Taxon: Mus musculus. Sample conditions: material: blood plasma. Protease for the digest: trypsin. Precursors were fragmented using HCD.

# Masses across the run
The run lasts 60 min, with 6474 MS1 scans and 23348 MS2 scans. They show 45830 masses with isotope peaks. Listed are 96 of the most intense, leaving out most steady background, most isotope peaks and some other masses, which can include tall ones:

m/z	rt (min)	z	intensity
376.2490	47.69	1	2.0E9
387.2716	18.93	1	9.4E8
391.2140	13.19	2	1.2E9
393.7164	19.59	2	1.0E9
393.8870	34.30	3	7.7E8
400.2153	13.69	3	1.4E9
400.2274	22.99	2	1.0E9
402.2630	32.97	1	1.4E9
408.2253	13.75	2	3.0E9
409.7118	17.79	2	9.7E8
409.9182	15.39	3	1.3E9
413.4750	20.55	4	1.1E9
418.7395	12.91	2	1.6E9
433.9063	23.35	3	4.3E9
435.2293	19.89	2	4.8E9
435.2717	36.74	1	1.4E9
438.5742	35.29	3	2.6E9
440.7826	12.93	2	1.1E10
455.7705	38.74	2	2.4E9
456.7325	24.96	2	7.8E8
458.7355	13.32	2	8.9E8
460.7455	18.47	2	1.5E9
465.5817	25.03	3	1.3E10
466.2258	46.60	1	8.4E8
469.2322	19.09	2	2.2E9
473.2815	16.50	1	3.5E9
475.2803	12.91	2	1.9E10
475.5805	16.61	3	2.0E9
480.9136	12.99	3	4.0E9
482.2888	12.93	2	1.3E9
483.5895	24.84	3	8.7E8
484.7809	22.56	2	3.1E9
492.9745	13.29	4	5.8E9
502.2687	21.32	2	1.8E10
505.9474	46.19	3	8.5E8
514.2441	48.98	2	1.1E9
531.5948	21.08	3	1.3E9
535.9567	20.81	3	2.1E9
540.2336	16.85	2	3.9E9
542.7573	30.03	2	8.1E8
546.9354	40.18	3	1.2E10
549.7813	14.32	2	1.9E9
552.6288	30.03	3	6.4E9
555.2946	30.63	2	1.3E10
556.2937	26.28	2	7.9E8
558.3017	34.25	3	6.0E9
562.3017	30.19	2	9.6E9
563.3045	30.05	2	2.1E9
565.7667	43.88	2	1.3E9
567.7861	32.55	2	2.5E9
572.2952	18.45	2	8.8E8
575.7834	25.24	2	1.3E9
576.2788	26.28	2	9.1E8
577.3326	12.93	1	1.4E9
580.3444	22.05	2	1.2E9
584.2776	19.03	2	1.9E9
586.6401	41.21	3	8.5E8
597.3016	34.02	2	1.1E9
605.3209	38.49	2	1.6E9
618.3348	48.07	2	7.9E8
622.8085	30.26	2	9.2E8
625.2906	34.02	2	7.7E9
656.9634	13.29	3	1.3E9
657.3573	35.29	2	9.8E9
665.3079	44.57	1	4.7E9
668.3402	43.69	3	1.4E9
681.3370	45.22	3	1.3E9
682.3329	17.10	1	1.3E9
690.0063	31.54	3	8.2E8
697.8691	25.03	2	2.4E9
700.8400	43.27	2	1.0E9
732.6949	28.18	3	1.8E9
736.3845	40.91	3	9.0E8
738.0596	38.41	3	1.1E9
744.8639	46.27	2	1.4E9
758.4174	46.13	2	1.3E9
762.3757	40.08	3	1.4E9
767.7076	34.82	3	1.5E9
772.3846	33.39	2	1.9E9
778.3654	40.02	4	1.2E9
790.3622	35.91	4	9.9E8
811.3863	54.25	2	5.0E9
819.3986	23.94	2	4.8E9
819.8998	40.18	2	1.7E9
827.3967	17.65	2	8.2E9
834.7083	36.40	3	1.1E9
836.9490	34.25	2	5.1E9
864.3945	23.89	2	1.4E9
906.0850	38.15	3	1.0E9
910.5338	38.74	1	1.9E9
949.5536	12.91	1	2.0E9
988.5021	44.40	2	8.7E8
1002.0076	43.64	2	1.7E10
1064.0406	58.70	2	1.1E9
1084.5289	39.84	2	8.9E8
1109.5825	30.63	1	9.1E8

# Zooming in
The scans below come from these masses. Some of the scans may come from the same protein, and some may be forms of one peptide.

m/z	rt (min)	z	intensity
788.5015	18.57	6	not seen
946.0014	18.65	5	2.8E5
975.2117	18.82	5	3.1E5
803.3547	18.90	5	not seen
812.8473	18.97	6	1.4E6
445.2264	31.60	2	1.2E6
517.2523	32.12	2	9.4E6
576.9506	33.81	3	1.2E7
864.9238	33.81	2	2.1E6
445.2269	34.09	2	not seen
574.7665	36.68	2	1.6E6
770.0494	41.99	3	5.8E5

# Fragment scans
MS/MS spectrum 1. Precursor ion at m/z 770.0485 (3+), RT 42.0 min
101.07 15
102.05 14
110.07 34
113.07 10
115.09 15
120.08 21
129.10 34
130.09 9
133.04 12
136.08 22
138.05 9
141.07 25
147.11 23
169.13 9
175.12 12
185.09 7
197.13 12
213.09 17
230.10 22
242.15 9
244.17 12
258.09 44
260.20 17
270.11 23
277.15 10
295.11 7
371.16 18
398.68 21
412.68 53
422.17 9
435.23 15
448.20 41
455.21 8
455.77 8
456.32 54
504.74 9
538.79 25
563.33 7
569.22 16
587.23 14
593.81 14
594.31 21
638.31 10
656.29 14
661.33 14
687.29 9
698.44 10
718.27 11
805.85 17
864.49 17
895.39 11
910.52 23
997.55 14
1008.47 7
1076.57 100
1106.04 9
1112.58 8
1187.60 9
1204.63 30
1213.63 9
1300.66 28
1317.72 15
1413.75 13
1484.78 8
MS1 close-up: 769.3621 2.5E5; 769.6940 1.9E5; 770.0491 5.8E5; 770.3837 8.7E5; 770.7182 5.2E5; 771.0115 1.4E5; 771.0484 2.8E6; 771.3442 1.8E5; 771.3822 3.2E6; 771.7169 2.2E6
What each peak is: imm(E) 102.05; imm(H) 110.07; y(1)-H2O 129.10; y(1)-NH3 130.09; imm(C(cam)) 133.04; y(1) 147.11; PV-CO internal 169.13; SP internal 185.09; PV internal 197.13; PD internal 213.09; a(2) 230.10; b(2) 258.09; y(2) 260.20; b(7)++ 412.68; b(8)++ 448.20; PDLE internal 455.21; y(8)++ 455.77; y(4) 456.32; b(9)++ 504.74; b(12)++ 656.29; b(6) 687.29; y(6) 698.44; b(15)++ 805.85; b(8) 895.39; y(8) 910.52; y(9) 997.55; b(9) 1008.47; y(20)++ 1106.04; y(10) 1112.58; y(11) 1213.63; y(12) 1300.66; y(13) 1413.75; y(14) 1484.78
Proposed sequence: PC[Carbamidomethyl]IGC[Carbamidomethyl]VHAISTDSPDLEPVLK
Certainty: near certain, 99%
Not ruled out: -
Source protein: Kininogen-1 (Kng1, O08677)

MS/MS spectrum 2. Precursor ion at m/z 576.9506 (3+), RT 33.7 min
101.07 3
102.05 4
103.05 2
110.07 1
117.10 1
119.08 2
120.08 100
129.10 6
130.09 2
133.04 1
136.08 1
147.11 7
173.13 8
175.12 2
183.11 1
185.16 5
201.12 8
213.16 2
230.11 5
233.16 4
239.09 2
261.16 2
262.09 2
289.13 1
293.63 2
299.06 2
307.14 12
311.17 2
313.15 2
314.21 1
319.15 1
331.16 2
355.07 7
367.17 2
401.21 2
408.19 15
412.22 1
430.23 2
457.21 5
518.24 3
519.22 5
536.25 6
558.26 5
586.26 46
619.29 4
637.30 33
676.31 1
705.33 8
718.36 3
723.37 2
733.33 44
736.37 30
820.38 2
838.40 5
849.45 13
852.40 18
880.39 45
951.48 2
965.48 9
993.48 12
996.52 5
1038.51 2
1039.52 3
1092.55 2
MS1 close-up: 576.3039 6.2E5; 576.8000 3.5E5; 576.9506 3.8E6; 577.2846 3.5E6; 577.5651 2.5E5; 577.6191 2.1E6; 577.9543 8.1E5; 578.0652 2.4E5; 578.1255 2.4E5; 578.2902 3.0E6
What each peak is: imm(Q) 101.07; imm(E) 102.05; imm(F) 120.08; y(1)-H2O 129.10; y(1)-NH3 130.09; imm(C(cam)) 133.04; y(1) 147.11; VT-CO internal 173.13; VT-H2O internal 183.11; IV-CO internal 185.16; VT internal 201.12; IV internal 213.16; TQ internal 230.11; FI-CO internal 233.16; FI internal 261.16; TC[Carbamidomethyl] internal 262.09; y(2)-H2O 289.13; b(4)++ 293.63; y(2) 307.14; TQT-H2O internal 313.15; IVT internal 314.21; y(5)++ 319.15; TQT internal 331.16; b(5)++ 367.17; y(3) 408.19; VTQT internal 430.23; b(3) 457.21; y(4)-H2O 518.24; y(4)-NH3 519.22; y(4) 536.25; a(4) 558.26; b(4) 586.26; y(5)-H2O 619.29; y(5) 637.30; a(5) 705.33; y(6)-H2O 718.36; b(5) 733.33; y(6) 736.37; y(7) 849.45; a(6) 852.40; b(6) 880.39; a(7) 965.48; b(7) 993.48; y(8) 996.52; b(8) 1092.55
Proposed sequence: [Carbamidomethyl]-RENEFFIVTQTC[Carbamidomethyl]K
Certainty: toss-up, 55%
Not ruled out: RE[Carbamidomethyl]NEFFIVTQTC[Carbamidomethyl]K, long shot, 15%; other, long shot, 30%
Source protein: Kininogen-1 (Kng1, O08677), if the peptide is right

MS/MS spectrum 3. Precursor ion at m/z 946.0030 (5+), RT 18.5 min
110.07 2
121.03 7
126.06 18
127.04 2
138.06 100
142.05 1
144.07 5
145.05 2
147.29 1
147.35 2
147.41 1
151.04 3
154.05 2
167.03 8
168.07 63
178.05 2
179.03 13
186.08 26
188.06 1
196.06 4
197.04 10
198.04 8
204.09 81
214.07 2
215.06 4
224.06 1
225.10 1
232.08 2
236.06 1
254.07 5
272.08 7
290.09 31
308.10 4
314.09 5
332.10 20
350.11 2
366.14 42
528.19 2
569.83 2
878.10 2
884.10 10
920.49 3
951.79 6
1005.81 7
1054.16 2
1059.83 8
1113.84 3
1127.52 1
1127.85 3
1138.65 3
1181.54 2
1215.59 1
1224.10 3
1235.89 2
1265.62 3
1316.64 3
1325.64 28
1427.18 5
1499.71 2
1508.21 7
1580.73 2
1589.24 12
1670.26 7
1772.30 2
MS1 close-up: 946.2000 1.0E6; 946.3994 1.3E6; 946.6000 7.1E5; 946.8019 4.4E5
What each peak is: no ion series assigned
Proposed sequence: no reliable match

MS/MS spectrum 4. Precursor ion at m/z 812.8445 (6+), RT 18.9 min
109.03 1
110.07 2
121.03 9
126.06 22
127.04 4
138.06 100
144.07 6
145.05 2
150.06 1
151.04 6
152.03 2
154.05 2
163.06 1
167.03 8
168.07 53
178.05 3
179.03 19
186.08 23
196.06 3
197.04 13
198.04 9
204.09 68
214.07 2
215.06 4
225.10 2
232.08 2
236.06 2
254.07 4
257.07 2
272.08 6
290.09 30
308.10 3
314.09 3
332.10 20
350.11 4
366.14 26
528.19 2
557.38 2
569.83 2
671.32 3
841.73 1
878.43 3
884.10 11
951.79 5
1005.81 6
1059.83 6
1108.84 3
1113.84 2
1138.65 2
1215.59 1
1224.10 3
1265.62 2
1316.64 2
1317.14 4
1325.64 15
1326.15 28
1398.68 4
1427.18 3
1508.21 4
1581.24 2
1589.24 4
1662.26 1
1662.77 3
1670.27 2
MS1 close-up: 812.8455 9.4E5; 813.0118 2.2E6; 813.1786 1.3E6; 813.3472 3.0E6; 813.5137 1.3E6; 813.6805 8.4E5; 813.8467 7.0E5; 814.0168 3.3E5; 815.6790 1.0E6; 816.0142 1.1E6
What each peak is: no ion series assigned
Proposed sequence: none found

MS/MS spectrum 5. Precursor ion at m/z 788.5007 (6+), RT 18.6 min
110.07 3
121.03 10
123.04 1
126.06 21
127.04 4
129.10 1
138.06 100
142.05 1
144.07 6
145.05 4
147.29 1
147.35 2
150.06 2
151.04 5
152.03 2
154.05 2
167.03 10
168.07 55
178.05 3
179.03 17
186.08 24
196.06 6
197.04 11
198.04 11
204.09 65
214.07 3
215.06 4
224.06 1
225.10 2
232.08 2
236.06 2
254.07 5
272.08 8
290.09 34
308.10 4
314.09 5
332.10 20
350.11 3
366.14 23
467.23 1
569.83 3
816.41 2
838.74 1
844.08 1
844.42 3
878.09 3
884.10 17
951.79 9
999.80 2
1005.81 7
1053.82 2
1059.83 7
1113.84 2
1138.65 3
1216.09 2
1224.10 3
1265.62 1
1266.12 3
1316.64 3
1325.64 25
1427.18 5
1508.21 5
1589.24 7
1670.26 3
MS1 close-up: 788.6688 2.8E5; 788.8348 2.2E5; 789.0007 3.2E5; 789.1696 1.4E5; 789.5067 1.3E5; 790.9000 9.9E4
What each peak is: no ion series assigned
Proposed sequence: not identified

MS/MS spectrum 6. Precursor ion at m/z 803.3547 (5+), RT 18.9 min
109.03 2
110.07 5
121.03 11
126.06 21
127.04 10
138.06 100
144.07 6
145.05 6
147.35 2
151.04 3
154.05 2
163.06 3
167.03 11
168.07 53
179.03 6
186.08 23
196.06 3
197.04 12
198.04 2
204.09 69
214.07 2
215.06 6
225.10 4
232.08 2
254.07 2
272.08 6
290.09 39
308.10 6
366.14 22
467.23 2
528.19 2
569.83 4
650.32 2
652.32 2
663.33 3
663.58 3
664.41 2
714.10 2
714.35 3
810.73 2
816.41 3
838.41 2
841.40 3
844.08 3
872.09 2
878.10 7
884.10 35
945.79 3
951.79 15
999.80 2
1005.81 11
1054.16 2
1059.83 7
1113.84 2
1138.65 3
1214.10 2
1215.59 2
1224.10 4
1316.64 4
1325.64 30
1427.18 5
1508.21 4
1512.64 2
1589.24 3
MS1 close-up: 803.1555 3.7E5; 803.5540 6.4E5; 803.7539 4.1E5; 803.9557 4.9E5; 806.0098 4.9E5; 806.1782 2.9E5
What each peak is: imm(H) 110.07; HexNAc fragment 138.06; HexNAc fragment 144.07; HexNAc-2H2O 168.07; HexNAc-H2O 186.08; HexNAc 204.09; b(2) 225.10; NeuGc-H2O 290.09; NeuGc 308.10; HexHexNAc 366.14; b(4) 467.23; Hex2HexNAc 528.19; y(9)++ 569.83; Y1++++ 663.33; Y1++++ iso1 663.58; y(5) 664.41; Y2++++ 714.10; Y2++++ iso1 714.35; Y0+++ 816.41; Y1+++ 884.10; Y2+++ 951.79; Y3+++ 1005.81; Y4+++ 1059.83; Y5+++ 1113.84; y(9) 1138.65; Y0++ 1224.10; Y1++ 1325.64; Y2++ 1427.18; Y3++ 1508.21; Y4++ 1589.24
Proposed sequence: HSIEHFNN[Glycan:HexNAc3Hex4NeuGc1]NTDHSHLFTLRK selected as M+1
Certainty: very likely, 90%
Not ruled out: -
Source protein: Kininogen-1 (Kng1, O08677)

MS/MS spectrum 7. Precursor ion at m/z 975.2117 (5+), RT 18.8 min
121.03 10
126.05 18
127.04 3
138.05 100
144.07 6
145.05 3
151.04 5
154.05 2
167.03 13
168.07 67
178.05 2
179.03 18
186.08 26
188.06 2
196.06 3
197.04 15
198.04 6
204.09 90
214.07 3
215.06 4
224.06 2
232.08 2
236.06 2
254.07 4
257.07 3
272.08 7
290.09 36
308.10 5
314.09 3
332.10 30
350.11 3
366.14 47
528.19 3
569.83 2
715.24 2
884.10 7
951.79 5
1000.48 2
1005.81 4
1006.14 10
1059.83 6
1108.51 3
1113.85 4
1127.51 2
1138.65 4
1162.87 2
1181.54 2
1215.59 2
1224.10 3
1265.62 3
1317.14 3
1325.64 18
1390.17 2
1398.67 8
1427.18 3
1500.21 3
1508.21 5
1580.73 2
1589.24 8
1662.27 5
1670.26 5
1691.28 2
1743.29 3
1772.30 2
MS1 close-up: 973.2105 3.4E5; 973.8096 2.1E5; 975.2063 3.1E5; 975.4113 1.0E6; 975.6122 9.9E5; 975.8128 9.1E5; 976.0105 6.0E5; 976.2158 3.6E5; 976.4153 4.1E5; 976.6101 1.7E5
What each peak is: no ion series assigned
Proposed sequence: not identified

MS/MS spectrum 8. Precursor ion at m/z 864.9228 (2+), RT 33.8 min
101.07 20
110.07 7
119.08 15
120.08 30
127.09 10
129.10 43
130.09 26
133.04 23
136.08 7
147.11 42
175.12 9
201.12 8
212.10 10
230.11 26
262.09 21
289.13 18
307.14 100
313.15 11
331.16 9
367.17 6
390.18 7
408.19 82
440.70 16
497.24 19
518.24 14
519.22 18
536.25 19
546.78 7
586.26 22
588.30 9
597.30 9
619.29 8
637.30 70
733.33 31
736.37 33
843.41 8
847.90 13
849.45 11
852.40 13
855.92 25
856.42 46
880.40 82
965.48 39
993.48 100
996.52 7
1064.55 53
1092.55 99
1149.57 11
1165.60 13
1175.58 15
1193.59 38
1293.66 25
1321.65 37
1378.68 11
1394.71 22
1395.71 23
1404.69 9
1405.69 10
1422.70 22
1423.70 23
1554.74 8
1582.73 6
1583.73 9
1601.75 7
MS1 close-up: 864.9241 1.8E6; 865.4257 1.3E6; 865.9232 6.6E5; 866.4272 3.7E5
What each peak is: imm(Q) 101.07; imm(F) 120.08; y(1)-H2O 129.10; y(1)-NH3 130.09; imm(C(cam)) 133.04; y(1) 147.11; VT internal 201.12; TQ-H2O internal 212.10; TQ internal 230.11; TC[Carbamidomethyl] internal 262.09; y(2)-H2O 289.13; y(2) 307.14; TQT-H2O internal 313.15; TQT internal 331.16; y(3)-H2O 390.18; y(3) 408.19; b(6)++ 440.70; b(7)++ 497.24; y(4)-H2O 518.24; y(4)-NH3 519.22; y(4) 536.25; b(8)++ 546.78; b(4) 586.26; b(9)-H2O++ 588.30; b(9)++ 597.30; y(5)-H2O 619.29; y(5) 637.30; b(5) 733.33; y(6) 736.37; y(7) 849.45; a(6) 852.40; precursor-H2O++ 855.92; precursor-NH3++ 856.42; b(6) 880.40; a(7) 965.48; b(7) 993.48; y(8) 996.52; a(8) 1064.55; b(8) 1092.55; a(9) 1165.60; b(9)-H2O 1175.58; b(9) 1193.59; a(10) 1293.66; b(10) 1321.65; a(11) 1394.71; a(11) iso1 1395.71; b(11)-H2O 1404.69; b(11)-H2O iso1 1405.69; b(11) 1422.70; b(11) iso1 1423.70; a(12) 1554.74; b(12) 1582.73; b(12) iso1 1583.73
Proposed sequence: RE[Carbamidomethyl]NEFFIVTQTC[Carbamidomethyl]K
Certainty: long shot, 30%
Not ruled out: RENE[Carbamidomethyl]FFIVTQTC[Carbamidomethyl]K, long shot, 25%; [Carbamidomethyl]-RENEFFIVTQTC[Carbamidomethyl]K, long shot, 15%; other, long shot, 30%
Source protein: Kininogen-1 (Kng1, O08677), if the peptide is right

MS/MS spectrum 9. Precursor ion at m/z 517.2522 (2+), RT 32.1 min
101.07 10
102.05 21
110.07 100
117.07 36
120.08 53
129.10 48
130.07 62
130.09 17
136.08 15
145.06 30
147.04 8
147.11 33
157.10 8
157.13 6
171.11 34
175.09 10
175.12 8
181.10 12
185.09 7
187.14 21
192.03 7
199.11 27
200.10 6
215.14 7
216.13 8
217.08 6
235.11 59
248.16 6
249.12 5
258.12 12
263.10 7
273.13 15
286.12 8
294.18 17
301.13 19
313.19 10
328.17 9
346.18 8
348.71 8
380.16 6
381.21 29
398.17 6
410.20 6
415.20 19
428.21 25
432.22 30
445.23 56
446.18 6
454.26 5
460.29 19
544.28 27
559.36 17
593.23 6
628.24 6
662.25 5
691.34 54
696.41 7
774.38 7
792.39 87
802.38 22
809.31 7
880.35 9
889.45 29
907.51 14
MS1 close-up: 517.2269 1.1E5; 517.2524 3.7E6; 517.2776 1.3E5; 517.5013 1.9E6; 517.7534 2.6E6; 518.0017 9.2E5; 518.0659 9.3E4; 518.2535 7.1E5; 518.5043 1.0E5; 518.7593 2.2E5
What each peak is: a(2) 117.07; imm(F) 120.08; y(1)-H2O 129.10; y(1)-NH3 130.09; imm(Y) 136.08; b(2) 145.06; y(1) 147.11; y(2) 294.18; y(5)++ 346.18; FYS-H2O internal 380.16; y(3) 381.21; FYS internal 398.17; y(7)++ 445.23; y(4) 544.28; y(5) 691.34; y(6)-H2O 774.38; y(6) 792.39; y(7) 889.45
Proposed sequence: GSPTFYSFK
Certainty: near certain, 99%
Not ruled out: -
Source protein: Kininogen-1 (Kng1, O08677)

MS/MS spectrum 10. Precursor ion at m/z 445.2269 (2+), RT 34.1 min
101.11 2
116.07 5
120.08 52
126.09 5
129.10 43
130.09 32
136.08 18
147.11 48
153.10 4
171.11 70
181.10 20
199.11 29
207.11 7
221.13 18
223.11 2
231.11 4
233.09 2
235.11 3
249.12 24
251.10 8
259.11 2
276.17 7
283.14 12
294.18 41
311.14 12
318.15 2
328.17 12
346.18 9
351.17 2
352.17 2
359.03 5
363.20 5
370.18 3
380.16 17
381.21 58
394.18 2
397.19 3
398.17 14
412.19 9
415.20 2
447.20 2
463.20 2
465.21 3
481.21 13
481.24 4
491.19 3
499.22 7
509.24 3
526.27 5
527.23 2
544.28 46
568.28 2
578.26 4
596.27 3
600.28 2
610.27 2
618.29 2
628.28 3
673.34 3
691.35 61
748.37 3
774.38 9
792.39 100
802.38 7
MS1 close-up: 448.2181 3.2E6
Compared with scan 9, the neutral mass is about 144.05 Da lighter. Shared peaks include scan 9's y(1), y(2), y(3), y(4), y(5) and y(6).
What each peak is: imm(K) 101.11; imm(F) 120.08; y(1)-H2O 129.10; y(1)-NH3 130.09; imm(Y) 136.08; y(1) 147.11; a(2) 171.11; b(2)-H2O 181.10; b(2) 199.11; SF-CO internal 207.11; TF-CO internal 221.13; YS-CO internal 223.11; TF-H2O internal 231.11; YS-H2O internal 233.09; SF internal 235.11; TF internal 249.12; YS internal 251.10; y(2)-H2O 276.17; FY-CO internal 283.14; y(2) 294.18; FY internal 311.14; b(3)-H2O 328.17; b(3) 346.18; y(3)-H2O 363.20; FYS-H2O internal 380.16; y(3) 381.21; TFY-H2O internal 394.18; FYS internal 398.17; TFY internal 412.19; a(4) 481.24; TFYS internal 499.22; b(4) 509.24; y(4)-H2O 526.27; y(4) 544.28; a(5) 568.28; b(5)-H2O 578.26; b(5) 596.27; y(5)-H2O 673.34; y(5) 691.35; y(6)-H2O 774.38; y(6) 792.39
Proposed sequence: PTFYSFK
Certainty: near certain, 99%
Not ruled out: -
Source protein: Kininogen-1 (Kng1, O08677)

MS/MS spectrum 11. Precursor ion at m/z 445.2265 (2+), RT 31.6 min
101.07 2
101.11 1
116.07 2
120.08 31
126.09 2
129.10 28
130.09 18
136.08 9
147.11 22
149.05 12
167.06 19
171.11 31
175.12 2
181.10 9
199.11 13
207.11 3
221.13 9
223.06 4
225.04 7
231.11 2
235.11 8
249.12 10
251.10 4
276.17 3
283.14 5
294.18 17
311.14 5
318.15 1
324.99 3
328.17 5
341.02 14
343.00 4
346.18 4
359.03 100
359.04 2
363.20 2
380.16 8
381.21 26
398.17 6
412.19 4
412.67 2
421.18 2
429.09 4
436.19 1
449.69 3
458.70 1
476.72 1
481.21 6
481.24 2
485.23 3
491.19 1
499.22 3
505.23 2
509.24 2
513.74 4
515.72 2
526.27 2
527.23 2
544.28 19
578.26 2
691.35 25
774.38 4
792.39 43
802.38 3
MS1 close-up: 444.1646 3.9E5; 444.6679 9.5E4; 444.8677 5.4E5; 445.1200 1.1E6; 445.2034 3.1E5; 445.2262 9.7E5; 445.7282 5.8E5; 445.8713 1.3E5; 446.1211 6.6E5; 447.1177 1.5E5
The same precursor as scan 10, but 2 min earlier. The peaks in common include that scan's b(3), b(4), y(1), y(2), y(3), y(4), y(5) and y(6).
What each peak is: imm(K) 101.11; imm(F) 120.08; y(1)-H2O 129.10; y(1)-NH3 130.09; imm(Y) 136.08; y(1) 147.11; a(2) 171.11; b(2)-H2O 181.10; b(2) 199.11; SF-CO internal 207.11; TF-CO internal 221.13; TF-H2O internal 231.11; SF internal 235.11; TF internal 249.12; YS internal 251.10; y(2)-H2O 276.17; FY-CO internal 283.14; y(2) 294.18; FY internal 311.14; b(3)-H2O 328.17; b(3) 346.18; y(3)-H2O 363.20; FYS-H2O internal 380.16; y(3) 381.21; FYS internal 398.17; TFY internal 412.19; a(4) 481.24; TFYS internal 499.22; b(4) 509.24; y(4)-H2O 526.27; y(4) 544.28; b(5)-H2O 578.26; y(5) 691.35; y(6)-H2O 774.38; y(6) 792.39
Proposed sequence: PTFYSFK
Certainty: near certain, 99%
Not ruled out: -
Source protein: Kininogen-1 (Kng1, O08677)

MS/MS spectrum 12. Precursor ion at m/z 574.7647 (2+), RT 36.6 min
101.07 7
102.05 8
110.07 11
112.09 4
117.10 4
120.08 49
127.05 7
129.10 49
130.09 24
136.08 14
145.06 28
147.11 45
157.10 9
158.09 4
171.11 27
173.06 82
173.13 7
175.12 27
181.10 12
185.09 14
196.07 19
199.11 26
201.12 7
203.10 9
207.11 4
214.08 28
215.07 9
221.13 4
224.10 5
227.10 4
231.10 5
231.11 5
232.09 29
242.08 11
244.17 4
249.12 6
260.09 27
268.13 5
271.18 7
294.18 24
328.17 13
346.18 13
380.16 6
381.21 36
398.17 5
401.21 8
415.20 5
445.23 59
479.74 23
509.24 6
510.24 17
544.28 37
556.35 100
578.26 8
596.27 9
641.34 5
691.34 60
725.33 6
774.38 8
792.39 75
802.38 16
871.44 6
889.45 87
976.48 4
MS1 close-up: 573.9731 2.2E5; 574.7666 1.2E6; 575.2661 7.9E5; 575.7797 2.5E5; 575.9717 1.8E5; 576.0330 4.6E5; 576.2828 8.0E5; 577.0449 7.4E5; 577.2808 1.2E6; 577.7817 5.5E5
Relative to scan 9, the neutral mass is about 115.02 Da heavier. Shared peaks include scan 9's y(2), y(3), y(4), y(5), y(5)++, y(6), y(7) and y(7)++. Moved by the same mass: scan 9's b(2) to 260.09 (b(3) here).
What each peak is: imm(F) 120.08; y(1)-H2O 129.10; y(1)-NH3 130.09; imm(Y) 136.08; a(2) 145.06; y(1) 147.11; SP-CO internal 157.10; PT-CO internal 171.11; b(2) 173.06; PT-H2O internal 181.10; SP internal 185.09; PT internal 199.11; TF-CO internal 221.13; TF-H2O internal 231.11; a(3) 232.09; b(3)-H2O 242.08; TF internal 249.12; b(3) 260.09; y(2) 294.18; y(5)++ 346.18; FYS-H2O internal 380.16; y(3) 381.21; FYS internal 398.17; y(7)++ 445.23; y(8)-H2O++ 479.74; PTFY internal 509.24; y(4) 544.28; PTFYS internal 596.27; y(5) 691.34; y(6)-H2O 774.38; y(6) 792.39; y(7)-H2O 871.44; y(7) 889.45; y(8) 976.48
Proposed sequence: DGSPTFYSFK
Certainty: near certain, 99%
Not ruled out: -
Source protein: Kininogen-1 (Kng1, O08677)

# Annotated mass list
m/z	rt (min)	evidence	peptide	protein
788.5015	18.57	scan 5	not assigned	-
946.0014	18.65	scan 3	not assigned	-
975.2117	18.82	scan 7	not assigned	-
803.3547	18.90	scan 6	HSIEHFNN[Glycan:HexNAc3Hex4NeuGc1]NTDHSHLFTLRK selected as M+1	Kng1
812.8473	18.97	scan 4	not assigned	-
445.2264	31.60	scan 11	PTFYSFK	Kng1
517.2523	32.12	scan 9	GSPTFYSFK	Kng1
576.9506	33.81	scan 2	[Carbamidomethyl]-RENEFFIVTQTC[Carbamidomethyl]K (uncertain)	Kng1, if the peptide is right
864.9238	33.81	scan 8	RE[Carbamidomethyl]NEFFIVTQTC[Carbamidomethyl]K (only a guess)	Kng1, if the peptide is right
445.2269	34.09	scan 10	PTFYSFK	Kng1
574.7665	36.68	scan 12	DGSPTFYSFK	Kng1
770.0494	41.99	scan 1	PC[Carbamidomethyl]IGC[Carbamidomethyl]VHAISTDSPDLEPVLK	Kng1

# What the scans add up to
- Scans 1, 6, 9, 10, 11 and 12: 5 peptides of Kininogen-1 (Kng1, O08677). These scans cover residues 66-75 and 140-180 of its 661 residues. Scans 2 and 8 may belong here too.